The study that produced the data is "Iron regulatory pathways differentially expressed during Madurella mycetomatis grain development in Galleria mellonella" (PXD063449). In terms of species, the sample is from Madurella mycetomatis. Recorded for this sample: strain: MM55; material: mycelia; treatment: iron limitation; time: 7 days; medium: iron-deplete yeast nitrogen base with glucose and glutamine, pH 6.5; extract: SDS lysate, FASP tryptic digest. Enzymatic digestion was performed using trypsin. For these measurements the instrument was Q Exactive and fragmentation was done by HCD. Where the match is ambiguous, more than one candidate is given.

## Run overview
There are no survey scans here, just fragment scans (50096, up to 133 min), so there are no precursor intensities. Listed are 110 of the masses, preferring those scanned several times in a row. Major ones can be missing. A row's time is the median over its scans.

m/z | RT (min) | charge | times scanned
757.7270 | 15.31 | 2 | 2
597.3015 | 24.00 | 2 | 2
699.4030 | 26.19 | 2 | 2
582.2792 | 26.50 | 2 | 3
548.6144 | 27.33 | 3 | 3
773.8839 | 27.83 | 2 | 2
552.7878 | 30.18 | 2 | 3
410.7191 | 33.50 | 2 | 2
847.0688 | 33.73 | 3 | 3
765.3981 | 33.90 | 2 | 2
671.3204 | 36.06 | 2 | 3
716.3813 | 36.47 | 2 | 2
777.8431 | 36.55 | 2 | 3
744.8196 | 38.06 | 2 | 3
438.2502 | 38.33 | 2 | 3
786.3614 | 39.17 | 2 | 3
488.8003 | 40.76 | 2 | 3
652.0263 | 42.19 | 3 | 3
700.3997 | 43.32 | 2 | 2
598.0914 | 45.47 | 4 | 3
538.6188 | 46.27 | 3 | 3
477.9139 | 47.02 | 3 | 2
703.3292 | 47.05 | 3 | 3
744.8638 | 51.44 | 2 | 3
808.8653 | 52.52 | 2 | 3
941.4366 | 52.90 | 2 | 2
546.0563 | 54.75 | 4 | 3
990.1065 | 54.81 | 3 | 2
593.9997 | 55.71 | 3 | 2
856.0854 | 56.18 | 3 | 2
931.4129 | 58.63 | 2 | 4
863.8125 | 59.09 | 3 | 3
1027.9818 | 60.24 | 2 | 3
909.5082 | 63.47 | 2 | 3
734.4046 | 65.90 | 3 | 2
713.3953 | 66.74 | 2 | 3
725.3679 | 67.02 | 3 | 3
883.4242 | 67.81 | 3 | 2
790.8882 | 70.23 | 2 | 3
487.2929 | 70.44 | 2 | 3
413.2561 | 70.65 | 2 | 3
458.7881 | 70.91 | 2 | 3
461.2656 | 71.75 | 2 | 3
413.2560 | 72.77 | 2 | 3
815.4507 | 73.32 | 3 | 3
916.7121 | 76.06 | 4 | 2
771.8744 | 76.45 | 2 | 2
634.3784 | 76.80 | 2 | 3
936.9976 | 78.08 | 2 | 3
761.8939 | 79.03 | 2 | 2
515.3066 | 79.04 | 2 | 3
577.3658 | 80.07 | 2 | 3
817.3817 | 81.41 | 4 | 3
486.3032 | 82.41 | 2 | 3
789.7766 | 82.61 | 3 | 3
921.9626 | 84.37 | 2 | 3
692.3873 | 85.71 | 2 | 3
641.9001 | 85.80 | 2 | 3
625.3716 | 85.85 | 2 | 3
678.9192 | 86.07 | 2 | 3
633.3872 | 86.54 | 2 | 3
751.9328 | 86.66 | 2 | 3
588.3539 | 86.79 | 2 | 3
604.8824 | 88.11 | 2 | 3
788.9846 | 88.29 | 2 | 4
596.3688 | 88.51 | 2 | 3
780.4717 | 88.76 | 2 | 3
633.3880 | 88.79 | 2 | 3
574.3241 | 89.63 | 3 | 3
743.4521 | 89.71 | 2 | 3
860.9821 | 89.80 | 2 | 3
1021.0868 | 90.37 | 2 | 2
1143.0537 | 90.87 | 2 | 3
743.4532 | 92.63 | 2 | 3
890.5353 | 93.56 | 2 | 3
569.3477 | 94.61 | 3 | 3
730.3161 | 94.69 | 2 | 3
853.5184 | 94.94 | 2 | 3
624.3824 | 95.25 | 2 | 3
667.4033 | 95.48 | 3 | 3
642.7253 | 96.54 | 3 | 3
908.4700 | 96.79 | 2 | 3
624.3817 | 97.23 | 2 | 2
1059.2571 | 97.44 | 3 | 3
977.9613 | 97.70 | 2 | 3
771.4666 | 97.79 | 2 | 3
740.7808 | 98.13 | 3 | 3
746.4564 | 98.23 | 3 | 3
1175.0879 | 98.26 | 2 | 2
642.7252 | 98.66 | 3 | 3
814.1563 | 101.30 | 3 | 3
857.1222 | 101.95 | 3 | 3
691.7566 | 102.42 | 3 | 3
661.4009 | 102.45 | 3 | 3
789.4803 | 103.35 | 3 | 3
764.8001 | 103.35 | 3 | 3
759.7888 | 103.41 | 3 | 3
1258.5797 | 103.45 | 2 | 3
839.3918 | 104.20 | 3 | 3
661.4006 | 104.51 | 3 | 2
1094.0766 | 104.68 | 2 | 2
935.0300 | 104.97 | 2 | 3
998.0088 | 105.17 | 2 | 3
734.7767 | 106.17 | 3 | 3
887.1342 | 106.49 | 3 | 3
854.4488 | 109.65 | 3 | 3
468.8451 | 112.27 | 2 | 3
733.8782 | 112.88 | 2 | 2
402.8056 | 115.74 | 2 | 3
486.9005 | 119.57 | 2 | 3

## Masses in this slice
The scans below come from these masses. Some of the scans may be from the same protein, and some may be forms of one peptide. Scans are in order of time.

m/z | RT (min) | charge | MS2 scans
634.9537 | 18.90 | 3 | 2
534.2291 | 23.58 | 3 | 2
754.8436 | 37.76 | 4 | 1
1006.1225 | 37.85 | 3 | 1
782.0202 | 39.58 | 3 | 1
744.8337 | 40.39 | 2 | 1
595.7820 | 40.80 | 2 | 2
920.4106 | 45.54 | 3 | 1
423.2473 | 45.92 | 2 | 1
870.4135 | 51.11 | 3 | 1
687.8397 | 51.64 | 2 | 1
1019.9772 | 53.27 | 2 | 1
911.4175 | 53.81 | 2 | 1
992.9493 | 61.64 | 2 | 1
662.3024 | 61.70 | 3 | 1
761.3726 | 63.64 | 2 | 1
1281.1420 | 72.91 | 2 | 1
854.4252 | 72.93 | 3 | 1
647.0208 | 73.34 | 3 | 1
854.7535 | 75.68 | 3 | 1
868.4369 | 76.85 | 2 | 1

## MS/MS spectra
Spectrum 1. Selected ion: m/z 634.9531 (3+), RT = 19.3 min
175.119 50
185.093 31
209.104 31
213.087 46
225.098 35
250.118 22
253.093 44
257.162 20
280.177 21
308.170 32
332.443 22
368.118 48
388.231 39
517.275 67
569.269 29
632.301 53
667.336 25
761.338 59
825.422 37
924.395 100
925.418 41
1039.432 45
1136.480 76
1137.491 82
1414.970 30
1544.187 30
Ranked matches:
- VAHDDTKPDYEDENVR | very strong
Peak assignments:
175.119 50 y1
185.093 31 int PD-CO
209.104 31 int AH
213.087 46 int PD
225.098 35 int HD-CO
250.118 22 none
253.093 44 int HD
257.162 20 y2-NH3
280.177 21 a3
308.170 32 b3
332.443 22 none
368.118 48 int HDD
388.231 39 y3
517.275 67 y4
569.269 29 none
632.301 53 y5
667.336 25 none
761.338 59 y6
825.422 37 none
924.395 100 y7
925.418 41 none
1039.432 45 y8
1136.480 76 y9
1137.491 82 y9 isotope
1414.970 30 none
1544.187 30 none

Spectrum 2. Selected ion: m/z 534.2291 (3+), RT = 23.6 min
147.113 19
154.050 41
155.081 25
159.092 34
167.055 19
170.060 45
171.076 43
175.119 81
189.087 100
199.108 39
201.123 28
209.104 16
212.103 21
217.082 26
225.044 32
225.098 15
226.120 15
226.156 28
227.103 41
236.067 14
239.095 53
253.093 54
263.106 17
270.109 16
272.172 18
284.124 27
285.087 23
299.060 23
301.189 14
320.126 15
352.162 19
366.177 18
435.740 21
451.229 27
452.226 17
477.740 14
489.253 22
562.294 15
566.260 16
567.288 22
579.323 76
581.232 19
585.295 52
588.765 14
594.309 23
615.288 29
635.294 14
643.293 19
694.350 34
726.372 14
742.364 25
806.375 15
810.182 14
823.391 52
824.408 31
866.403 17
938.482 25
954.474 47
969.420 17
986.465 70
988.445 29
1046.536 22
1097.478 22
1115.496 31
Ranked matches:
- SEDGPEYEDFREK | very strong
Peak assignments:
147.113 19 y1
154.050 41 none
155.081 25 none
159.092 34 none
167.055 19 none
170.060 45 none
171.076 43 none
175.119 81 none
189.087 100 a2
199.108 39 none
201.123 28 none
209.104 16 none
212.103 21 none
217.082 26 b2
225.044 32 none
225.098 15 none
226.120 15 none
226.156 28 none
227.103 41 none
236.067 14 none
239.095 53 none
253.093 54 none
263.106 17 none
270.109 16 int DGP
272.172 18 none
284.124 27 int GPE
285.087 23 none
299.060 23 none
301.189 14 none
320.126 15 none
352.162 19 none
366.177 18 none
435.740 21 none
451.229 27 none
452.226 17 none
477.740 14 none
489.253 22 none
562.294 15 y4-NH3
566.260 16 none
567.288 22 none
579.323 76 y4
581.232 19 none
585.295 52 none
588.765 14 none
594.309 23 none
615.288 29 none
635.294 14 y10^2+
643.293 19 none
694.350 34 y5
726.372 14 none
742.364 25 none
806.375 15 none
810.182 14 none
823.391 52 y6
824.408 31 none
866.403 17 none
938.482 25 none
954.474 47 none
969.420 17 y7-NH3
986.465 70 y7
988.445 29 none
1046.536 22 none
1097.478 22 y8-H2O
1115.496 31 y8

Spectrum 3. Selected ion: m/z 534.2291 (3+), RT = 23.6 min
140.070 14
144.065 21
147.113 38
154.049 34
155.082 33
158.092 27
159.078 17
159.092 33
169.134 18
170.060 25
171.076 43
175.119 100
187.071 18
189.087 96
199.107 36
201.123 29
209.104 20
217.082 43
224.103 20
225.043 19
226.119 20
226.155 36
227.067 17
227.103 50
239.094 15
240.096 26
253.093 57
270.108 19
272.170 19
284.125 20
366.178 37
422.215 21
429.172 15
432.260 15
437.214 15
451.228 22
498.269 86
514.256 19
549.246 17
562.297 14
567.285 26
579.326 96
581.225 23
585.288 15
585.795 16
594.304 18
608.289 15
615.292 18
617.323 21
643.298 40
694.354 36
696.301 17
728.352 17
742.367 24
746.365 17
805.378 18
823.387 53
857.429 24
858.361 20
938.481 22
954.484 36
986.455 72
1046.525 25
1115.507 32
The same precursor as scan 2 and at about the same time. The peaks in common include scan 2's b2, y1, y4, y5, y6, y7 and y8.
Ranked matches:
- SEDGPEYEDFREK | very strong
Peak assignments:
140.070 14 none
144.065 21 none
147.113 38 y1
154.049 34 none
155.082 33 none
158.092 27 none
159.078 17 none
159.092 33 none
169.134 18 none
170.060 25 none
171.076 43 none
175.119 100 none
187.071 18 none
189.087 96 a2
199.107 36 none
201.123 29 none
209.104 20 none
217.082 43 b2
224.103 20 none
225.043 19 none
226.119 20 none
226.155 36 none
227.067 17 none
227.103 50 none
239.094 15 none
240.096 26 none
253.093 57 none
270.108 19 int DGP
272.170 19 none
284.125 20 int GPE
366.178 37 none
422.215 21 none
429.172 15 none
432.260 15 y3
437.214 15 none
451.228 22 none
498.269 86 none
514.256 19 none
549.246 17 y8-H2O^2+
562.297 14 y4-NH3
567.285 26 none
579.326 96 y4
581.225 23 none
585.288 15 none
585.795 16 none
594.304 18 none
608.289 15 none
615.292 18 none
617.323 21 none
643.298 40 none
694.354 36 y5
696.301 17 none
728.352 17 none
742.367 24 none
746.365 17 none
805.378 18 y6-H2O
823.387 53 y6
857.429 24 none
858.361 20 none
938.481 22 none
954.484 36 none
986.455 72 y7
1046.525 25 none
1115.507 32 y8

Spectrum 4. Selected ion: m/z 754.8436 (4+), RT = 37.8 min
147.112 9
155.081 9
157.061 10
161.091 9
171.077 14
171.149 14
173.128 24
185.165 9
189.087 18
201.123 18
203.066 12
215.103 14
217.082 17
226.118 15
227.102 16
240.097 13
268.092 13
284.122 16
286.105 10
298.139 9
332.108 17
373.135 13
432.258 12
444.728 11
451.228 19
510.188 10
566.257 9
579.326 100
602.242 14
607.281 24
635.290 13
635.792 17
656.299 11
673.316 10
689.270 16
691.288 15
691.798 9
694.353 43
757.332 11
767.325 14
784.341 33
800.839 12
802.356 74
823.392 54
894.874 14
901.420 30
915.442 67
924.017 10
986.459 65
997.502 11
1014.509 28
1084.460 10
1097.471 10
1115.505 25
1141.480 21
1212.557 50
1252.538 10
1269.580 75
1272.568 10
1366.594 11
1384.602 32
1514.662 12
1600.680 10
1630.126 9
Relative to scan 2, the neutral mass is about 1415.68 Da heavier. Shared peaks include scan 2's y1, y4, y5, y6, y7, y8 and y10^2+.
Ranked matches:
- LSDDNKEIVVDSTSEDGPEYEDFREK | very strong
Peak assignments:
147.112 9 y1
155.081 9 int GP
157.061 10 none
161.091 9 int ST-CO
171.077 14 int ST-H2O
171.149 14 none
173.128 24 a2
185.165 9 none
189.087 18 int ST
201.123 18 b2
203.066 12 int SD
215.103 14 int VD
217.082 17 int SE
226.118 15 none
227.102 16 int PE
240.097 13 none
268.092 13 none
284.122 16 int GPE
286.105 10 none
298.139 9 b3-H2O
332.108 17 int SED
373.135 13 none
432.258 12 y3
444.728 11 none
451.228 19 none
510.188 10 none
566.257 9 none
579.326 100 y4
602.242 14 none
607.281 24 none
635.290 13 y10^2+
635.792 17 y10^2+ isotope
656.299 11 b6-NH3
673.316 10 b6
689.270 16 none
691.288 15 none
691.798 9 none
694.353 43 y5
757.332 11 y12^2+
767.325 14 none
784.341 33 b7-H2O
800.839 12 y13^2+
802.356 74 b7
823.392 54 y6
894.874 14 y15^2+
901.420 30 none
915.442 67 b8
924.017 10 none
986.459 65 y7
997.502 11 none
1014.509 28 b9
1084.460 10 none
1097.471 10 b20^2+
1115.505 25 y8
1141.480 21 none
1212.557 50 y9
1252.538 10 y10-NH3
1269.580 75 y10
1272.568 10 none
1366.594 11 y11-H2O
1384.602 32 y11
1514.662 12 none
1600.680 10 y13
1630.126 9 none

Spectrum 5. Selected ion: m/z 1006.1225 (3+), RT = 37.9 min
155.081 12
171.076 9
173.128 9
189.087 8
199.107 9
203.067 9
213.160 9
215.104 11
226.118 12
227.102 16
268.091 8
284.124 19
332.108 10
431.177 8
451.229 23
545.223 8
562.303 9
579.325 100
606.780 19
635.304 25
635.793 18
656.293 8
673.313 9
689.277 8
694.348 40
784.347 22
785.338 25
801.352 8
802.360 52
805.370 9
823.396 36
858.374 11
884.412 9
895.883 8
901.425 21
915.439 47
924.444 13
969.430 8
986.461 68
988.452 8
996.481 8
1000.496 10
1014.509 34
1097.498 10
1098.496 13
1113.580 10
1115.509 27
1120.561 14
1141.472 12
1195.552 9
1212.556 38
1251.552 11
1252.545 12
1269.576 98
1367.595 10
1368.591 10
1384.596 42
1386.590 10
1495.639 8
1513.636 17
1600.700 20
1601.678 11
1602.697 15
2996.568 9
The same neutral mass as scan 4, in a different charge state and at about the same time. Recurring here: that scan's y5, y6, y7, y8, y9, y10, y11 and y13.
Ranked matches:
- LSDDNKEIVVDSTSEDGPEYEDFREK | very strong
Peak assignments:
155.081 12 int GP
171.076 9 int ST-H2O
173.128 9 a2
189.087 8 int ST
199.107 9 int PE-CO
203.067 9 int SD
213.160 9 int IV
215.104 11 int VD
226.118 12 none
227.102 16 int PE
268.091 8 none
284.124 19 int GPE
332.108 10 int SED
431.177 8 b4
451.229 23 none
545.223 8 b5
562.303 9 y4-NH3
579.325 100 y4
606.780 19 y9^2+
635.304 25 none
635.793 18 none
656.293 8 b6-NH3
673.313 9 b6
689.277 8 none
694.348 40 y5
784.347 22 b7-H2O
785.338 25 b7-NH3
801.352 8 none
802.360 52 b7
805.370 9 none
823.396 36 y6
858.374 11 none
884.412 9 none
895.883 8 none
901.425 21 none
915.439 47 b8
924.444 13 none
969.430 8 y7-NH3
986.461 68 y7
988.452 8 none
996.481 8 none
1000.496 10 none
1014.509 34 b9
1097.498 10 b20^2+
1098.496 13 none
1113.580 10 b10
1115.509 27 y8
1120.561 14 none
1141.472 12 none
1195.552 9 none
1212.556 38 y9
1251.552 11 y10-H2O
1252.545 12 y10-NH3
1269.576 98 y10
1367.595 10 y11-NH3
1368.591 10 y11-NH3 isotope
1384.596 42 y11
1386.590 10 none
1495.639 8 y12-H2O
1513.636 17 y12
1600.700 20 y13
1601.678 11 none
1602.697 15 none
2996.568 9 none

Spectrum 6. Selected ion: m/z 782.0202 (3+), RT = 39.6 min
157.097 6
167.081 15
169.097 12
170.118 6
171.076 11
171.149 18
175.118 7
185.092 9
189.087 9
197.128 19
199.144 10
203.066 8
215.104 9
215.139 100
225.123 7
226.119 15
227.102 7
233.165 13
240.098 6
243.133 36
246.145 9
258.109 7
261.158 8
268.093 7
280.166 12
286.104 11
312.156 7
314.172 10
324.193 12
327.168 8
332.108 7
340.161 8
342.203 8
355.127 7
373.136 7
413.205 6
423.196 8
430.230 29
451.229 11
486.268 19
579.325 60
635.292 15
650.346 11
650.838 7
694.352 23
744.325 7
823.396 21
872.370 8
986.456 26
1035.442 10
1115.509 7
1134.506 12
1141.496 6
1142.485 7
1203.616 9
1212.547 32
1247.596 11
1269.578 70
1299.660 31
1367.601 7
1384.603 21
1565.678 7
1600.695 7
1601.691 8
Compared with scan 4, the neutral mass is about 672.31 Da lighter. Recurring here: scan 4's y6, y7, y8, y9, y10, y10^2+, y11 and y13. Shifted by that mass: that scan's b8 to 243.133 (b2 here), b9 to 342.203 (b3 here).
Ranked matches:
- EIVVDSTSEDGPEYEDFREK | very strong
Peak assignments:
157.097 6 none
167.081 15 none
169.097 12 none
170.118 6 none
171.076 11 int ST-H2O
171.149 18 int VV-CO
175.118 7 none
185.092 9 none
189.087 9 int ST
197.128 19 none
199.144 10 int VV
203.066 8 int DS
215.104 9 int VD
215.139 100 a2
225.123 7 b2-H2O
226.119 15 none
227.102 7 int PE
233.165 13 none
240.098 6 none
243.133 36 b2
246.145 9 none
258.109 7 none
261.158 8 none
268.093 7 none
280.166 12 none
286.104 11 none
312.156 7 none
314.172 10 int VVD
324.193 12 b3-H2O
327.168 8 none
332.108 7 int SED
340.161 8 none
342.203 8 b3
355.127 7 none
373.136 7 none
413.205 6 none
423.196 8 none
430.230 29 none
451.229 11 none
486.268 19 none
579.325 60 y4
635.292 15 y10^2+
650.346 11 none
650.838 7 none
694.352 23 y5
744.325 7 none
823.396 21 y6
872.370 8 none
986.456 26 y7
1035.442 10 none
1115.509 7 y8
1134.506 12 none
1141.496 6 none
1142.485 7 none
1203.616 9 none
1212.547 32 y9
1247.596 11 none
1269.578 70 y10
1299.660 31 none
1367.601 7 none
1384.603 21 y11
1565.678 7 none
1600.695 7 y13
1601.691 8 y13 isotope

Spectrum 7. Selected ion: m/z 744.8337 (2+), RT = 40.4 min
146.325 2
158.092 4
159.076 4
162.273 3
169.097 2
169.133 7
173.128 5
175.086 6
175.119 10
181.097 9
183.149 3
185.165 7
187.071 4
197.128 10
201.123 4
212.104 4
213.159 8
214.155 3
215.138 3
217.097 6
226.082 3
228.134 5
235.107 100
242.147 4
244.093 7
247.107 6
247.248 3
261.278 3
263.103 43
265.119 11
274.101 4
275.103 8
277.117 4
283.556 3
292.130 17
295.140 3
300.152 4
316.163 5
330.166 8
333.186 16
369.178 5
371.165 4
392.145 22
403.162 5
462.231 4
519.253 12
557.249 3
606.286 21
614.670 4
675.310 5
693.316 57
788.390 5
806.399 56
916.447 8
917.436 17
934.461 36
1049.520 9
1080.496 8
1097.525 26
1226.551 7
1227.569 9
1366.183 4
Ranked matches:
- DFEYQLSSGEGTR | very strong
Peak assignments:
146.325 2 none
158.092 4 y1-NH3
159.076 4 int GT
162.273 3 none
169.097 2 none
169.133 7 none
173.128 5 int LS-CO
175.086 6 none
175.119 10 y1
181.097 9 none
183.149 3 none
185.165 7 none
187.071 4 int GE
197.128 10 none
201.123 4 int LS
212.104 4 none
213.159 8 none
214.155 3 none
215.138 3 none
217.097 6 none
226.082 3 int GEG-H2O
228.134 5 none
235.107 100 a2
242.147 4 none
244.093 7 int GEG
247.107 6 none
247.248 3 none
261.278 3 none
263.103 43 b2
265.119 11 none
274.101 4 int SGE
275.103 8 none
277.117 4 int FE
283.556 3 none
292.130 17 int YQ
295.140 3 none
300.152 4 none
316.163 5 y3-NH3
330.166 8 none
333.186 16 y3
369.178 5 none
371.165 4 none
392.145 22 b3
403.162 5 none
462.231 4 y4
519.253 12 y5
557.249 3 none
606.286 21 y6
614.670 4 none
675.310 5 y7-H2O
693.316 57 y7
788.390 5 y8-H2O
806.399 56 y8
916.447 8 y9-H2O
917.436 17 y9-NH3
934.461 36 y9
1049.520 9 none
1080.496 8 y10-NH3
1097.525 26 y10
1226.551 7 none
1227.569 9 none
1366.183 4 none

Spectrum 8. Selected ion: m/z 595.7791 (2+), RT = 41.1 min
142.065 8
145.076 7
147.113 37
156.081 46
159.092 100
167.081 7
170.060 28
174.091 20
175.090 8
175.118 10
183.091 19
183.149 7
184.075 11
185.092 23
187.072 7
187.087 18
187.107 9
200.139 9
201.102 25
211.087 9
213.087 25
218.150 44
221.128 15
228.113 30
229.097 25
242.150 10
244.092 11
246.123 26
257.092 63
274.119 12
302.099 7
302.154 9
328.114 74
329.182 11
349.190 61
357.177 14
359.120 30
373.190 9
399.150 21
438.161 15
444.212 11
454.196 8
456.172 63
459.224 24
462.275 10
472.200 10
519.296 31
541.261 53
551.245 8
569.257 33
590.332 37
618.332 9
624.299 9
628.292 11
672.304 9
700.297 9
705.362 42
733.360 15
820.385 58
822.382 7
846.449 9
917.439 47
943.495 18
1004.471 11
Ranked matches:
- WSPDDAGIMAK | very strong
Peak assignments:
142.065 8 none
145.076 7 none
147.113 37 y1
156.081 46 none
159.092 100 imm(W)
167.081 7 none
170.060 28 none
174.091 20 none
175.090 8 none
175.118 10 none
183.091 19 none
183.149 7 none
184.075 11 none
185.092 23 none
187.072 7 none
187.087 18 none
187.107 9 none
200.139 9 y2-H2O
201.102 25 none
211.087 9 none
213.087 25 none
218.150 44 y2
221.128 15 none
228.113 30 none
229.097 25 none
242.150 10 int AGI
244.092 11 int DAG
246.123 26 a2
257.092 63 none
274.119 12 b2
302.099 7 int DDA
302.154 9 int GIM
328.114 74 int PDD
329.182 11 none
349.190 61 y3
357.177 14 int DAGI
359.120 30 int DDAG
373.190 9 int AGIM
399.150 21 int PDDA
438.161 15 none
444.212 11 none
454.196 8 none
456.172 63 int PDDAG
459.224 24 y9^2+
462.275 10 y4
472.200 10 none
519.296 31 y5
541.261 53 none
551.245 8 none
569.257 33 int PDDAGI
590.332 37 y6
618.332 9 none
624.299 9 none
628.292 11 none
672.304 9 none
700.297 9 none
705.362 42 y7
733.360 15 none
820.385 58 y8
822.382 7 none
846.449 9 none
917.439 47 y9
943.495 18 none
1004.471 11 y10

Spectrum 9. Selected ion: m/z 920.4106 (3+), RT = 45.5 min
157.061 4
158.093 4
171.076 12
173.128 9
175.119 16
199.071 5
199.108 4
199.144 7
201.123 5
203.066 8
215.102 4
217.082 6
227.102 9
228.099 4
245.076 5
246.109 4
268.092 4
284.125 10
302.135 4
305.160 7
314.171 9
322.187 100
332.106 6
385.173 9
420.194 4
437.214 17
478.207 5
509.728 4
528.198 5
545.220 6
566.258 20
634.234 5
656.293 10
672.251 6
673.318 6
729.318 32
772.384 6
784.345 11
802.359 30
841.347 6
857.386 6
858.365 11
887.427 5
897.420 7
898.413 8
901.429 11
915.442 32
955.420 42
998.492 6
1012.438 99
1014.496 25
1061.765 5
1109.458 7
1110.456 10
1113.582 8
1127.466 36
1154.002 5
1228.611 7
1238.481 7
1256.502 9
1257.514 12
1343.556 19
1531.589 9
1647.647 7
Compared with scan 4, this peptide measures about 257.14 Da lighter. The peaks in common include that scan's b2, b6, b7, b8 and b9. Moved by the same mass: that scan's y3 to 175.119 (y1 here), y4 to 322.187 (y2 here), y5 to 437.214 (y3 here), y6 to 566.258 (y4 here), y7 to 729.318 (y5 here).
Ranked matches:
- LSDDNKEIVVDSTSEDGPEYEDFR | very strong
Peak assignments:
157.061 4 none
158.093 4 y1-NH3
171.076 12 none
173.128 9 a2
175.119 16 y1
199.071 5 int SE-H2O
199.108 4 int PE-CO
199.144 7 int VV
201.123 5 b2
203.066 8 int SD
215.102 4 int VD
217.082 6 int SE
227.102 9 int PE
228.099 4 none
245.076 5 int ED
246.109 4 none
268.092 4 none
284.125 10 int GPE
302.135 4 int VDS
305.160 7 y2-NH3
314.171 9 int VVD
322.187 100 y2
332.106 6 int SED
385.173 9 none
420.194 4 y3-NH3
437.214 17 y3
478.207 5 y7^2+
509.728 4 none
528.198 5 b5-NH3
545.220 6 b5
566.258 20 y4
634.234 5 int PEYED
656.293 10 b6-NH3
672.251 6 none
673.318 6 b6
729.318 32 y5
772.384 6 none
784.345 11 b7-H2O
802.359 30 b7
841.347 6 y6-NH3
857.386 6 none
858.365 11 y6
887.427 5 none
897.420 7 b8-H2O
898.413 8 b8-NH3
901.429 11 none
915.442 32 b8
955.420 42 y7
998.492 6 none
1012.438 99 y8
1014.496 25 b9
1061.765 5 none
1109.458 7 y9-H2O
1110.456 10 y9-NH3
1113.582 8 b10
1127.466 36 y9
1154.002 5 none
1228.611 7 b11
1238.481 7 y10-H2O
1256.502 9 y10
1257.514 12 y10 isotope
1343.556 19 y11
1531.589 9 none
1647.647 7 none

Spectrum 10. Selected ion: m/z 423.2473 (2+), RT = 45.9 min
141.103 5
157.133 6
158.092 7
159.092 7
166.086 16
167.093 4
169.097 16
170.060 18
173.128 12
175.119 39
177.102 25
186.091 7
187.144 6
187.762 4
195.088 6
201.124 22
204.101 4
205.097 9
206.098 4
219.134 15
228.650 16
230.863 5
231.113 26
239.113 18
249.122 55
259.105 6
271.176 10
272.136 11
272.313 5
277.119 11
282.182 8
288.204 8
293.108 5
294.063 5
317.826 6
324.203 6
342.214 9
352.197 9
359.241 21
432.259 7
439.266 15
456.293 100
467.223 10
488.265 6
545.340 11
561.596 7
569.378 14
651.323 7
Ranked matches:
- EFLPALR | very strong
Peak assignments:
141.103 5 int PA-CO
157.133 6 none
158.092 7 y1-NH3
159.092 7 none
166.086 16 none
167.093 4 none
169.097 16 int PA
170.060 18 none
173.128 12 none
175.119 39 y1
177.102 25 none
186.091 7 none
187.144 6 none
187.762 4 none
195.088 6 none
201.124 22 none
204.101 4 none
205.097 9 none
206.098 4 none
219.134 15 none
228.650 16 y4^2+
230.863 5 none
231.113 26 none
239.113 18 none
249.122 55 a2
259.105 6 b2-H2O
271.176 10 y2-NH3
272.136 11 none
272.313 5 none
277.119 11 b2
282.182 8 int LPA
288.204 8 y2
293.108 5 none
294.063 5 none
317.826 6 none
324.203 6 none
342.214 9 y3-NH3
352.197 9 none
359.241 21 y3
432.259 7 none
439.266 15 y4-NH3
456.293 100 y4
467.223 10 none
488.265 6 none
545.340 11 none
561.596 7 none
569.378 14 y5
651.323 7 none

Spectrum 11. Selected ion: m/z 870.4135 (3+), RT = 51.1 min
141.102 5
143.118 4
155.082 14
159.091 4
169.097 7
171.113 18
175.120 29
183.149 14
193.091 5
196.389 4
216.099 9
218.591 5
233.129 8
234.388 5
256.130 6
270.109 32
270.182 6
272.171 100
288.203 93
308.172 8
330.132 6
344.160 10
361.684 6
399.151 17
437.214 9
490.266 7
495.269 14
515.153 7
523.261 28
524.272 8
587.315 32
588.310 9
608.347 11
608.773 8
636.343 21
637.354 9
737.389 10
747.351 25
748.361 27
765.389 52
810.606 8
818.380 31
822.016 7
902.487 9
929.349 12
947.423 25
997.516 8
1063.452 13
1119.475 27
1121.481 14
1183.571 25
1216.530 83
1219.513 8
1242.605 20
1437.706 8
Ranked matches:
- NTLGHIEPYTGPLPGDEAC[Carbamidomethyl]PSDLR | very strong
Peak assignments:
141.102 5 none
143.118 4 int LG-CO
155.082 14 int GP
159.091 4 none
169.097 7 none
171.113 18 int LG
175.120 29 y1
183.149 14 none
193.091 5 none
196.389 4 none
216.099 9 b2
218.591 5 none
233.129 8 none
234.388 5 none
256.130 6 int TGP
270.109 32 int PGD
270.182 6 none
272.171 100 none
288.203 93 y2
308.172 8 int LGH
330.132 6 none
344.160 10 none
361.684 6 none
399.151 17 int PGDE
437.214 9 int GHIE
490.266 7 y4
495.269 14 a5
515.153 7 none
523.261 28 b5
524.272 8 none
587.315 32 y5
588.310 9 none
608.347 11 a6
608.773 8 y11^2+
636.343 21 b6
637.354 9 none
737.389 10 none
747.351 25 y6
748.361 27 b7-NH3
765.389 52 b7
810.606 8 none
818.380 31 y7
822.016 7 none
902.487 9 none
929.349 12 none
947.423 25 y8
997.516 8 none
1063.452 13 none
1119.475 27 y10
1121.481 14 none
1183.571 25 b11
1216.530 83 y11
1219.513 8 none
1242.605 20 none
1437.706 8 none

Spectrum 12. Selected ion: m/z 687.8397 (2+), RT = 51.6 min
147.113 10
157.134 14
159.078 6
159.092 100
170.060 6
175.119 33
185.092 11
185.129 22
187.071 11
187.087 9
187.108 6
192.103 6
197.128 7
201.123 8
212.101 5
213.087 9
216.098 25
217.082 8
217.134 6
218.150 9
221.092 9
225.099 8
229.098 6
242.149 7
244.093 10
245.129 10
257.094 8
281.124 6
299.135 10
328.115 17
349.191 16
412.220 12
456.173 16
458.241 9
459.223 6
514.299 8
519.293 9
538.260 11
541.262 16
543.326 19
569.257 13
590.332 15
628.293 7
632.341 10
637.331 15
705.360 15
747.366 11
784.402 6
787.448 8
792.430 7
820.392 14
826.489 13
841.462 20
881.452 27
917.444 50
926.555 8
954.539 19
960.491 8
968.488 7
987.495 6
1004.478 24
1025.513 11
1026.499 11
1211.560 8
Relative to scan 8, the neutral mass is about 184.12 Da heavier. The peaks in common include scan 8's y3, y5, y6, y7, y8, y9, y9^2+ and y10. Shifted by that mass: that scan's b2 to 458.241 (b4 here).
Ranked matches:
- IAWSPDDAGIMAK | very strong
Peak assignments:
147.113 10 y1
157.134 14 a2
159.078 6 none
159.092 100 imm(W)
170.060 6 none
175.119 33 none
185.092 11 none
185.129 22 b2
187.071 11 none
187.087 9 none
187.108 6 none
192.103 6 none
197.128 7 none
201.123 8 y2-NH3
212.101 5 none
213.087 9 none
216.098 25 none
217.082 8 none
217.134 6 none
218.150 9 y2
221.092 9 none
225.099 8 none
229.098 6 none
242.149 7 int AGI
244.093 10 int DAG
245.129 10 none
257.094 8 none
281.124 6 none
299.135 10 none
328.115 17 int PDD
349.191 16 y3
412.220 12 none
456.173 16 int PDDAG
458.241 9 b4
459.223 6 y9^2+
514.299 8 none
519.293 9 y5
538.260 11 none
541.262 16 none
543.326 19 none
569.257 13 int PDDAGI
590.332 15 y6
628.293 7 none
632.341 10 none
637.331 15 none
705.360 15 y7
747.366 11 none
784.402 6 none
787.448 8 none
792.430 7 none
820.392 14 y8
826.489 13 none
841.462 20 none
881.452 27 none
917.444 50 y9
926.555 8 none
954.539 19 none
960.491 8 none
968.488 7 none
987.495 6 none
1004.478 24 y10
1025.513 11 none
1026.499 11 b10
1211.560 8 none

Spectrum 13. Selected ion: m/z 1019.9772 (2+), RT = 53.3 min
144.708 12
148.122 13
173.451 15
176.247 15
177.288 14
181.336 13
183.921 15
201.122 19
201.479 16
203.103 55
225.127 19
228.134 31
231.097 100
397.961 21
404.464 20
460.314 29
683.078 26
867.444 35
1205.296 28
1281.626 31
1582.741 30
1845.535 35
Ranked matches:
- TEVQANDADDIEYDSLIK | weak
Peak assignments:
144.708 12 none
148.122 13 none
173.451 15 none
176.247 15 none
177.288 14 none
181.336 13 none
183.921 15 none
201.122 19 int SL
201.479 16 none
203.103 55 a2
225.127 19 none
228.134 31 int VQ
231.097 100 b2
397.961 21 none
404.464 20 none
460.314 29 y4
683.078 26 none
867.444 35 y7
1205.296 28 none
1281.626 31 y11
1582.741 30 none
1845.535 35 none

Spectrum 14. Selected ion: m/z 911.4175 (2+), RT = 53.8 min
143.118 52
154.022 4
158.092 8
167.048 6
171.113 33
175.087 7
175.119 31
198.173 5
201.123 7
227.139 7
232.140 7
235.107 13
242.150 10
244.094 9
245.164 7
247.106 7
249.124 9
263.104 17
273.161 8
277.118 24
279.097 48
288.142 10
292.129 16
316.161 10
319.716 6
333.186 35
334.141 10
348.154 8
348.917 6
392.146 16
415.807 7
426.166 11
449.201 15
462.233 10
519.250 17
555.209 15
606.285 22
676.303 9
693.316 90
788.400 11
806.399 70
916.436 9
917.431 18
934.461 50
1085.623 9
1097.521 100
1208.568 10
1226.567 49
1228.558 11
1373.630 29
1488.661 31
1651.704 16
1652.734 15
Compared with scan 7, this peptide measures about 333.17 Da heavier. The peaks in common include that scan's y3, y4, y5, y6, y7, y8, y9 and y10.
Ranked matches:
- AVYDFEYQLSSGEGTR | very strong
Peak assignments:
143.118 52 a2
154.022 4 none
158.092 8 y1-NH3
167.048 6 none
171.113 33 b2
175.087 7 none
175.119 31 y1
198.173 5 none
201.123 7 int LS
227.139 7 none
232.140 7 none
235.107 13 int DF-CO
242.150 10 int QL
244.094 9 int GEG
245.164 7 none
247.106 7 none
249.124 9 int FE-CO
263.104 17 int DF
273.161 8 none
277.118 24 int FE
279.097 48 int YD
288.142 10 none
292.129 16 int YQ
316.161 10 b3-H2O
319.716 6 none
333.186 35 y3
334.141 10 none
348.154 8 none
348.917 6 none
392.146 16 int DFE
415.807 7 none
426.166 11 int YDF
449.201 15 b4
462.233 10 y4
519.250 17 y5
555.209 15 int YDFE
606.285 22 y6
676.303 9 none
693.316 90 y7
788.400 11 y8-H2O
806.399 70 y8
916.436 9 y9-H2O
917.431 18 y9-NH3
934.461 50 y9
1085.623 9 none
1097.521 100 y10
1208.568 10 y11-H2O
1226.567 49 y11
1228.558 11 none
1373.630 29 y12
1488.661 31 y13
1651.704 16 y14
1652.734 15 none

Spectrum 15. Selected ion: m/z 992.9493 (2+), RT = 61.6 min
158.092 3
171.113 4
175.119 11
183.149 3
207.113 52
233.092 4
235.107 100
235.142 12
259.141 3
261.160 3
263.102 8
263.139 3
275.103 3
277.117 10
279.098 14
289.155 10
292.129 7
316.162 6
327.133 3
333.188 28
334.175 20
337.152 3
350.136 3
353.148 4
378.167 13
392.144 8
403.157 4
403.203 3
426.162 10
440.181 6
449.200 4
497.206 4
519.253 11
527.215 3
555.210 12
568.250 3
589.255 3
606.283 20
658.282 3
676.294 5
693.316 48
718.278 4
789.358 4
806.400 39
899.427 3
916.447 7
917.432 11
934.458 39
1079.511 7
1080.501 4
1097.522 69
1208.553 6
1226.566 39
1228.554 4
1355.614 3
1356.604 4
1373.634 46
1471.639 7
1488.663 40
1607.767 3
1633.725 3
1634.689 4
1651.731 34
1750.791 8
Compared with scan 14, the neutral mass is about 163.06 Da heavier. The peaks in common include that scan's y7, y8, y9, y10, y11, y12, y13 and y14. Shifted by that mass: that scan's b2 to 334.175 (b3 here).
Ranked matches:
- YAVYDFEYQLSSGEGTR | very strong
Peak assignments:
158.092 3 y1-NH3
171.113 4 int AV
175.119 11 y1
183.149 3 none
207.113 52 a2
233.092 4 none
235.107 100 b2
235.142 12 int VY-CO
259.141 3 y2-NH3
261.160 3 none
263.102 8 int DF
263.139 3 int VY
275.103 3 none
277.117 10 int FE
279.098 14 int YD
289.155 10 none
292.129 7 int YQ
316.162 6 b3-H2O
327.133 3 none
333.188 28 y3
334.175 20 b3
337.152 3 none
350.136 3 none
353.148 4 none
378.167 13 int VYD
392.144 8 int DFE
403.157 4 none
403.203 3 none
426.162 10 none
440.181 6 int FEY
449.200 4 int AVYD
497.206 4 none
519.253 11 y5
527.215 3 none
555.210 12 int YDFE
568.250 3 none
589.255 3 y6-NH3
606.283 20 y6
658.282 3 none
676.294 5 y7-NH3
693.316 48 y7
718.278 4 none
789.358 4 none
806.400 39 y8
899.427 3 none
916.447 7 y9-H2O
917.432 11 y9-NH3
934.458 39 y9
1079.511 7 y10-H2O
1080.501 4 y10-NH3
1097.522 69 y10
1208.553 6 y11-H2O
1226.566 39 y11
1228.554 4 none
1355.614 3 y12-H2O
1356.604 4 y12-NH3
1373.634 46 y12
1471.639 7 y13-NH3
1488.663 40 y13
1607.767 3 none
1633.725 3 y14-H2O
1634.689 4 b14-H2O
1651.731 34 y14
1750.791 8 y15

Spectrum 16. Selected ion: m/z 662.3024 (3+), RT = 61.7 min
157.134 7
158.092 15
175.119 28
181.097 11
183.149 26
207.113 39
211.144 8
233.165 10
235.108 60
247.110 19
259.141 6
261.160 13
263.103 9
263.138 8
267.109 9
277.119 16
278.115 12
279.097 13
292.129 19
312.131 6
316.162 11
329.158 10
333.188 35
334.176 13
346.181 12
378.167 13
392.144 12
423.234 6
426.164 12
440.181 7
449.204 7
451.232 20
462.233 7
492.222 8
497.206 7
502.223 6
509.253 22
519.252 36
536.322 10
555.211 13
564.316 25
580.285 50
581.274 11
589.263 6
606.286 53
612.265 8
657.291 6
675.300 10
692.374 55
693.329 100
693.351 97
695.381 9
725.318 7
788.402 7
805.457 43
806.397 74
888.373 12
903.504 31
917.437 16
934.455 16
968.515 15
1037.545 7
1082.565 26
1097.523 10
The same neutral mass as scan 15, at another charge and at about the same time. Shared peaks include scan 15's b3, y1, y3, y5, y6, y8, y9 and y10.
Ranked matches:
- YAVYDFEYQLSSGEGTR | very strong
Peak assignments:
157.134 7 none
158.092 15 y1-NH3
175.119 28 y1
181.097 11 none
183.149 26 none
207.113 39 a2
211.144 8 none
233.165 10 none
235.108 60 b2
247.110 19 none
259.141 6 y2-NH3
261.160 13 none
263.103 9 int DF
263.138 8 int VY
267.109 9 none
277.119 16 int FE
278.115 12 none
279.097 13 int YD
292.129 19 int YQ
312.131 6 none
316.162 11 b3-H2O
329.158 10 none
333.188 35 y3
334.176 13 b3
346.181 12 none
378.167 13 int VYD
392.144 12 int DFE
423.234 6 none
426.164 12 int YDF
440.181 7 int FEY
449.204 7 int AVYD
451.232 20 none
462.233 7 y4
492.222 8 none
497.206 7 none
502.223 6 y5-NH3
509.253 22 none
519.252 36 y5
536.322 10 none
555.211 13 int YDFE
564.316 25 none
580.285 50 none
581.274 11 none
589.263 6 y6-NH3
606.286 53 y6
612.265 8 b5
657.291 6 none
675.300 10 y7-H2O
692.374 55 none
693.329 100 none
693.351 97 none
695.381 9 none
725.318 7 none
788.402 7 none
805.457 43 none
806.397 74 y8
888.373 12 b7
903.504 31 none
917.437 16 y9-NH3
934.455 16 y9
968.515 15 none
1037.545 7 none
1082.565 26 none
1097.523 10 y10
Probable second peptide in the scan: ALEHLQIYNPILAYGNR/3 at m/z 662.36, with y3 (346.181); b4 (451.232); b5 (564.316); y5 (580.285); b6 (692.374); b7 (805.457); y8 (903.504); b8 (968.515); b9 (1082.565)

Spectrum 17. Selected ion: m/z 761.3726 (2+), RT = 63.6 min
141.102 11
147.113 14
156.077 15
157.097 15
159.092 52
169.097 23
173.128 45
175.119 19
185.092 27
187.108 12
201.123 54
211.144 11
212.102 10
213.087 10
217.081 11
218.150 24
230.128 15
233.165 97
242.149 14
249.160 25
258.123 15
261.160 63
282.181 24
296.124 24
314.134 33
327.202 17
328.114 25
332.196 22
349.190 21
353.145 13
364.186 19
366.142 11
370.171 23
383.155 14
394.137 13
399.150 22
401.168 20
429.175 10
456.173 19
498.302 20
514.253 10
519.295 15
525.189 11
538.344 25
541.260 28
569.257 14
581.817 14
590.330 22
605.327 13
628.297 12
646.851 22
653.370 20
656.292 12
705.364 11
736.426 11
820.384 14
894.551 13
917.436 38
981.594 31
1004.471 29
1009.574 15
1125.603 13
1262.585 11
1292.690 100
Against scan 12, this peptide measures about 147.07 Da heavier. Recurring here: that scan's y2, y3, y5, y6, y7, y8, y9 and y10. Moved by the same mass: that scan's b2 to 332.196 (b3 here).
Ranked matches:
- FIAWSPDDAGIMAK | very strong
Peak assignments:
141.102 11 none
147.113 14 y1
156.077 15 none
157.097 15 none
159.092 52 imm(W)
169.097 23 none
173.128 45 none
175.119 19 none
185.092 27 none
187.108 12 none
201.123 54 y2-NH3
211.144 11 none
212.102 10 none
213.087 10 none
217.081 11 none
218.150 24 y2
230.128 15 none
233.165 97 a2
242.149 14 int AGI
249.160 25 none
258.123 15 none
261.160 63 b2
282.181 24 none
296.124 24 none
314.134 33 none
327.202 17 none
328.114 25 int PDD
332.196 22 b3
349.190 21 y3
353.145 13 none
364.186 19 none
366.142 11 none
370.171 23 none
383.155 14 none
394.137 13 none
399.150 22 int PDDA
401.168 20 none
429.175 10 none
456.173 19 int PDDAG
498.302 20 none
514.253 10 none
519.295 15 y5
525.189 11 none
538.344 25 none
541.260 28 none
569.257 14 int PDDAGI
581.817 14 none
590.330 22 y6
605.327 13 none
628.297 12 none
646.851 22 none
653.370 20 none
656.292 12 none
705.364 11 y7
736.426 11 none
820.384 14 y8
894.551 13 none
917.436 38 y9
981.594 31 none
1004.471 29 y10
1009.574 15 none
1125.603 13 none
1262.585 11 none
1292.690 100 none

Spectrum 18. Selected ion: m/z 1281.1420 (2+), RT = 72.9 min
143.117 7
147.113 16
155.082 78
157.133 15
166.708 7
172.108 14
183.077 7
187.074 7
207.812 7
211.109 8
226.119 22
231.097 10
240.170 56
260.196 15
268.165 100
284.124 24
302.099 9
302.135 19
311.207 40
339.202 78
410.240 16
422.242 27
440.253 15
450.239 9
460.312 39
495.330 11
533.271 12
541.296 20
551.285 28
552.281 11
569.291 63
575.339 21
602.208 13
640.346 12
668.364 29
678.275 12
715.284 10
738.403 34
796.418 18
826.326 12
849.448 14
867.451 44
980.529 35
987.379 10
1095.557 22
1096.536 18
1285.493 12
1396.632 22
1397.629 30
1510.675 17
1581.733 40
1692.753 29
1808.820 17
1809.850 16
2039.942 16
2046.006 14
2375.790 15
Ranked matches:
- ALPGIATEVQANDADDIEYDSLIK | strong
Peak assignments:
143.117 7 none
147.113 16 y1
155.082 78 none
157.133 15 a2
166.708 7 none
172.108 14 none
183.077 7 none
187.074 7 none
207.812 7 none
211.109 8 none
226.119 22 none
231.097 10 none
240.170 56 none
260.196 15 y2
268.165 100 int LPG
284.124 24 int ATE-H2O
302.099 9 int DAD
302.135 19 int ATE
311.207 40 a4
339.202 78 b4
410.240 16 none
422.242 27 none
440.253 15 int PGIAT
450.239 9 none
460.312 39 y4
495.330 11 none
533.271 12 none
541.296 20 none
551.285 28 none
552.281 11 none
569.291 63 int PGIATE
575.339 21 y5
602.208 13 none
640.346 12 none
668.364 29 none
678.275 12 none
715.284 10 none
738.403 34 y6
796.418 18 none
826.326 12 none
849.448 14 none
867.451 44 y7
980.529 35 b10
987.379 10 none
1095.557 22 y9
1096.536 18 none
1285.493 12 none
1396.632 22 y12
1397.629 30 y12 isotope
1510.675 17 y13
1581.733 40 b16
1692.753 29 y15-NH3
1808.820 17 none
1809.850 16 none
2039.942 16 none
2046.006 14 none
2375.790 15 none

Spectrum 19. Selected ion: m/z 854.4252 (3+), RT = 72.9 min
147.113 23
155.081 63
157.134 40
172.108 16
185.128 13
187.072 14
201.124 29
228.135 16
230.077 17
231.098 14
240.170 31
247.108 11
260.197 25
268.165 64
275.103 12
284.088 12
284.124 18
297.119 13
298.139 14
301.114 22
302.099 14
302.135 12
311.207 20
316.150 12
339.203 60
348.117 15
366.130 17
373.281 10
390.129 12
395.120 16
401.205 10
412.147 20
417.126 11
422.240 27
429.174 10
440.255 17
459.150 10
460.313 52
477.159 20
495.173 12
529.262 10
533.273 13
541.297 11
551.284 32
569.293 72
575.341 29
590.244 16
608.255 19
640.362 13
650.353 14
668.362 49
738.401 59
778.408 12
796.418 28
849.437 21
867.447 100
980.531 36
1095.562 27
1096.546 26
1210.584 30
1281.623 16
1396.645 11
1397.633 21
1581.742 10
Same neutral mass as scan 18, at another charge and at about the same time. Recurring here: that scan's y1, y2, y4, y5, y6, y7, y9 and y12.
Ranked matches:
- ALPGIATEVQANDADDIEYDSLIK | very strong
Peak assignments:
147.113 23 y1
155.081 63 none
157.134 40 a2
172.108 16 none
185.128 13 b2
187.072 14 none
201.124 29 none
228.135 16 none
230.077 17 none
231.098 14 none
240.170 31 none
247.108 11 none
260.197 25 y2
268.165 64 int LPG
275.103 12 none
284.088 12 none
284.124 18 int ATE-H2O
297.119 13 none
298.139 14 int DSL-H2O
301.114 22 int AND
302.099 14 int DAD
302.135 12 int ATE
311.207 20 a4
316.150 12 int DSL
339.203 60 b4
348.117 15 int YDS-H2O
366.130 17 int YDS
373.281 10 y3
390.129 12 none
395.120 16 none
401.205 10 int ATEV
412.147 20 none
417.126 11 int DADD
422.240 27 none
429.174 10 int QAND
440.255 17 none
459.150 10 none
460.313 52 y4
477.159 20 none
495.173 12 int EYDS
529.262 10 none
533.273 13 none
541.297 11 none
551.284 32 none
569.293 72 int PGIATE
575.341 29 y5
590.244 16 none
608.255 19 none
640.362 13 none
650.353 14 none
668.362 49 none
738.401 59 y6
778.408 12 none
796.418 28 none
849.437 21 y7-H2O
867.447 100 y7
980.531 36 none
1095.562 27 y9
1096.546 26 none
1210.584 30 y10
1281.623 16 y11
1396.645 11 y12
1397.633 21 none
1581.742 10 b16

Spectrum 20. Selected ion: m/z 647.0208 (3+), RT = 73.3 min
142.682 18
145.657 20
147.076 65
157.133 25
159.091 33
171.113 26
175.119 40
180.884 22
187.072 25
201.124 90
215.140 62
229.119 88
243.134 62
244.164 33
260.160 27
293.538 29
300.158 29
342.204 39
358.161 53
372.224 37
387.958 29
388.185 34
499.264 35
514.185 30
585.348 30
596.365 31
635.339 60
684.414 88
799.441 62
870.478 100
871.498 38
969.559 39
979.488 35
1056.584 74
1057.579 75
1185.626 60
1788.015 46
Ranked matches:
- LDIEVALESVADVGRPGAK | very strong
Peak assignments:
142.682 18 none
145.657 20 none
147.076 65 none
157.133 25 none
159.091 33 none
171.113 26 int VA
175.119 40 none
180.884 22 none
187.072 25 int AD
201.124 90 a2
215.140 62 int IE-CO
229.119 88 b2
243.134 62 int IE
244.164 33 none
260.160 27 none
293.538 29 none
300.158 29 int EVA
342.204 39 b3
358.161 53 int DIE
372.224 37 y4
387.958 29 none
388.185 34 none
499.264 35 none
514.185 30 none
585.348 30 y6
596.365 31 none
635.339 60 none
684.414 88 y7
799.441 62 y8
870.478 100 y9
871.498 38 none
969.559 39 y10
979.488 35 none
1056.584 74 y11
1057.579 75 y11 isotope
1185.626 60 y12
1788.015 46 none

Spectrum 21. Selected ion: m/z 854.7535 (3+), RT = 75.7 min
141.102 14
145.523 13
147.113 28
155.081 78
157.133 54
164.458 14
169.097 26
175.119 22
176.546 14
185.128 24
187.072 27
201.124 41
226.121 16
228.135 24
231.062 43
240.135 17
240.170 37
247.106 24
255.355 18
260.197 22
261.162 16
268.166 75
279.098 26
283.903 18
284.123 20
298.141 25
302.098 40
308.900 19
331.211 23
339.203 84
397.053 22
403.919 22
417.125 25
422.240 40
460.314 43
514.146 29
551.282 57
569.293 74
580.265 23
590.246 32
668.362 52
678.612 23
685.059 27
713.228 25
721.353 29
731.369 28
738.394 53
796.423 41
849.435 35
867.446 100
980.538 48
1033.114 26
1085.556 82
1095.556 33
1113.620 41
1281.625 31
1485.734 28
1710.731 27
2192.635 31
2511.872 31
Compared with scan 18, this peptide measures about 0.97 Da heavier. The peaks in common include scan 18's b4, b10, y1, y2, y4, y7 and y9.
Ranked matches:
- ALPGIATEVQAN[Deamidated]DADDIEYDSLIK | weak
- ALPGIATEVQ[Deamidated]ANDADDIEYDSLIK | very weak
Peak assignments for the leading candidate:
141.102 14 none
145.523 13 none
147.113 28 y1
155.081 78 none
157.133 54 a2
164.458 14 none
169.097 26 none
175.119 22 none
176.546 14 none
185.128 24 b2
187.072 27 none
201.124 41 none
226.121 16 none
228.135 24 none
231.062 43 none
240.135 17 none
240.170 37 none
247.106 24 none
255.355 18 none
260.197 22 y2
261.162 16 none
268.166 75 int LPG
279.098 26 none
283.903 18 none
284.123 20 none
298.141 25 none
302.098 40 int AN[Deamidated]D
308.900 19 none
331.211 23 none
339.203 84 b4
397.053 22 none
403.919 22 none
417.125 25 int N[Deamidated]DAD
422.240 40 none
460.314 43 y4
514.146 29 none
551.282 57 none
569.293 74 int PGIATE
580.265 23 none
590.246 32 none
668.362 52 none
678.612 23 none
685.059 27 none
713.228 25 none
721.353 29 none
731.369 28 none
738.394 53 none
796.423 41 none
849.435 35 y7-H2O
867.446 100 y7
980.538 48 b10
1033.114 26 none
1085.556 82 none
1095.556 33 y9
1113.620 41 none
1281.625 31 b13
1485.734 28 none
1710.731 27 none
2192.635 31 none
2511.872 31 none

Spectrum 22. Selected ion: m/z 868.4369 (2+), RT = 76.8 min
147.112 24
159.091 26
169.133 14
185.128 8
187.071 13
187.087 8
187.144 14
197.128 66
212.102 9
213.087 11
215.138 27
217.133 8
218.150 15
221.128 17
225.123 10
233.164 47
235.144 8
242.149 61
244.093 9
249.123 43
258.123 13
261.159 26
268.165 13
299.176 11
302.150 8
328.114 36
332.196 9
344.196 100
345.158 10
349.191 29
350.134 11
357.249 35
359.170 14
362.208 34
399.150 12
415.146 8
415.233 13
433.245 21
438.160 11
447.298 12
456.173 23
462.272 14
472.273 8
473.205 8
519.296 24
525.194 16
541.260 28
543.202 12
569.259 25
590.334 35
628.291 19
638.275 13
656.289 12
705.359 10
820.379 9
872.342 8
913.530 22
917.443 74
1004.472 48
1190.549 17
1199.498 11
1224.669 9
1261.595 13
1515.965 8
Compared with scan 17, the neutral mass is about 214.13 Da heavier. Shared peaks include scan 17's y2, y3, y5, y6, y7, y8, y9 and y10.
Ranked matches:
- ITFIAWSPDDAGIMAK | very strong
Peak assignments:
147.112 24 y1
159.091 26 imm(W)
169.133 14 none
185.128 8 int IA
187.071 13 int DA
187.087 8 none
187.144 14 a2
197.128 66 b2-H2O
212.102 9 none
213.087 11 int PD
215.138 27 b2
217.133 8 none
218.150 15 y2
221.128 17 int TF-CO
225.123 10 none
233.164 47 int FI-CO
235.144 8 none
242.149 61 int AGI
244.093 9 int DAG
249.123 43 int TF
258.123 13 int AW
261.159 26 int FI
268.165 13 none
299.176 11 none
302.150 8 none
328.114 36 int PDD
332.196 9 int FIA
344.196 100 b3-H2O
345.158 10 int AWS
349.191 29 y3
350.134 11 none
357.249 35 none
359.170 14 none
362.208 34 b3
399.150 12 int PDDA
415.146 8 int SPDD
415.233 13 none
433.245 21 int TFIA
438.160 11 none
447.298 12 none
456.173 23 int PDDAG
462.272 14 y4
472.273 8 none
473.205 8 none
519.296 24 y5
525.194 16 none
541.260 28 none
543.202 12 none
569.259 25 int PDDAGI
590.334 35 y6
628.291 19 none
638.275 13 none
656.289 12 none
705.359 10 y7
820.379 9 y8
872.342 8 none
913.530 22 none
917.443 74 y9
1004.472 48 y10
1190.549 17 y11
1199.498 11 none
1224.669 9 none
1261.595 13 y12
1515.965 8 none

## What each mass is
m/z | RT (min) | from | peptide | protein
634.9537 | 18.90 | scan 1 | VAHDDTKPDYEDENVR | ribonuclease Z (A0A175W0V5)
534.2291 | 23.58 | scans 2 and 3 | SEDGPEYEDFREK | Cofilin (A0A175WC85)
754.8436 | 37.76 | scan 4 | LSDDNKEIVVDSTSEDGPEYEDFREK | Cofilin (A0A175WC85)
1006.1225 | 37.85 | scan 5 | LSDDNKEIVVDSTSEDGPEYEDFREK | Cofilin (A0A175WC85)
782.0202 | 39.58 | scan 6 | EIVVDSTSEDGPEYEDFREK | Cofilin (A0A175WC85)
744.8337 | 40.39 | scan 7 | DFEYQLSSGEGTR | Cofilin (A0A175WC85)
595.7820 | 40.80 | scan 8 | WSPDDAGIMAK | Cofilin (A0A175WC85)
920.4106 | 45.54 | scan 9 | LSDDNKEIVVDSTSEDGPEYEDFR | Cofilin (A0A175WC85)
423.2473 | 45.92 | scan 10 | EFLPALR | ribonuclease Z (A0A175W0V5)
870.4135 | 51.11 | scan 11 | NTLGHIEPYTGPLPGDEAC[Carbamidomethyl]PSDLR | ribonuclease Z (A0A175W0V5)
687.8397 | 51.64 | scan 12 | IAWSPDDAGIMAK | Cofilin (A0A175WC85)
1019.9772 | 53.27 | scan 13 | TEVQANDADDIEYDSLIK (uncertain) | Cofilin (A0A175WC85), if the peptide is right
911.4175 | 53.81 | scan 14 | AVYDFEYQLSSGEGTR | Cofilin (A0A175WC85)
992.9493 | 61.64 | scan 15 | YAVYDFEYQLSSGEGTR | Cofilin (A0A175WC85)
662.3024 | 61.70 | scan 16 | YAVYDFEYQLSSGEGTR | Cofilin (A0A175WC85)
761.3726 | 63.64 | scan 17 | FIAWSPDDAGIMAK | Cofilin (A0A175WC85)
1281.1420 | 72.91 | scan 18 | ALPGIATEVQANDADDIEYDSLIK | Cofilin (A0A175WC85)
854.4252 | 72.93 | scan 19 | ALPGIATEVQANDADDIEYDSLIK | Cofilin (A0A175WC85)
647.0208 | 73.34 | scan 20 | LDIEVALESVADVGRPGAK | ribonuclease Z (A0A175W0V5)
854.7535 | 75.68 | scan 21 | ALPGIATEVQAN[Deamidated]DADDIEYDSLIK (uncertain) | Cofilin (A0A175WC85)
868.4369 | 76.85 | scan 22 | ITFIAWSPDDAGIMAK | Cofilin (A0A175WC85)

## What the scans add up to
- Scans 1, 10, 11 and 20: 4 peptides of ribonuclease Z (MMYC01_207839, A0A175W0V5). These scans cover residues 248-263, 349-372, 559-577 and 936-942 of its 967 residues.
- Scans 2, 3, 4, 5, 6, 7, 8, 9, 12, 14, 15, 16, 17, 18, 19, 21 and 22: 12 peptides of Cofilin (MMYC01_201386, A0A175WC85). These scans cover residues 31-56, 75-91, 94-109 and 122-145 of its 154 residues. Scan 13 may belong here too.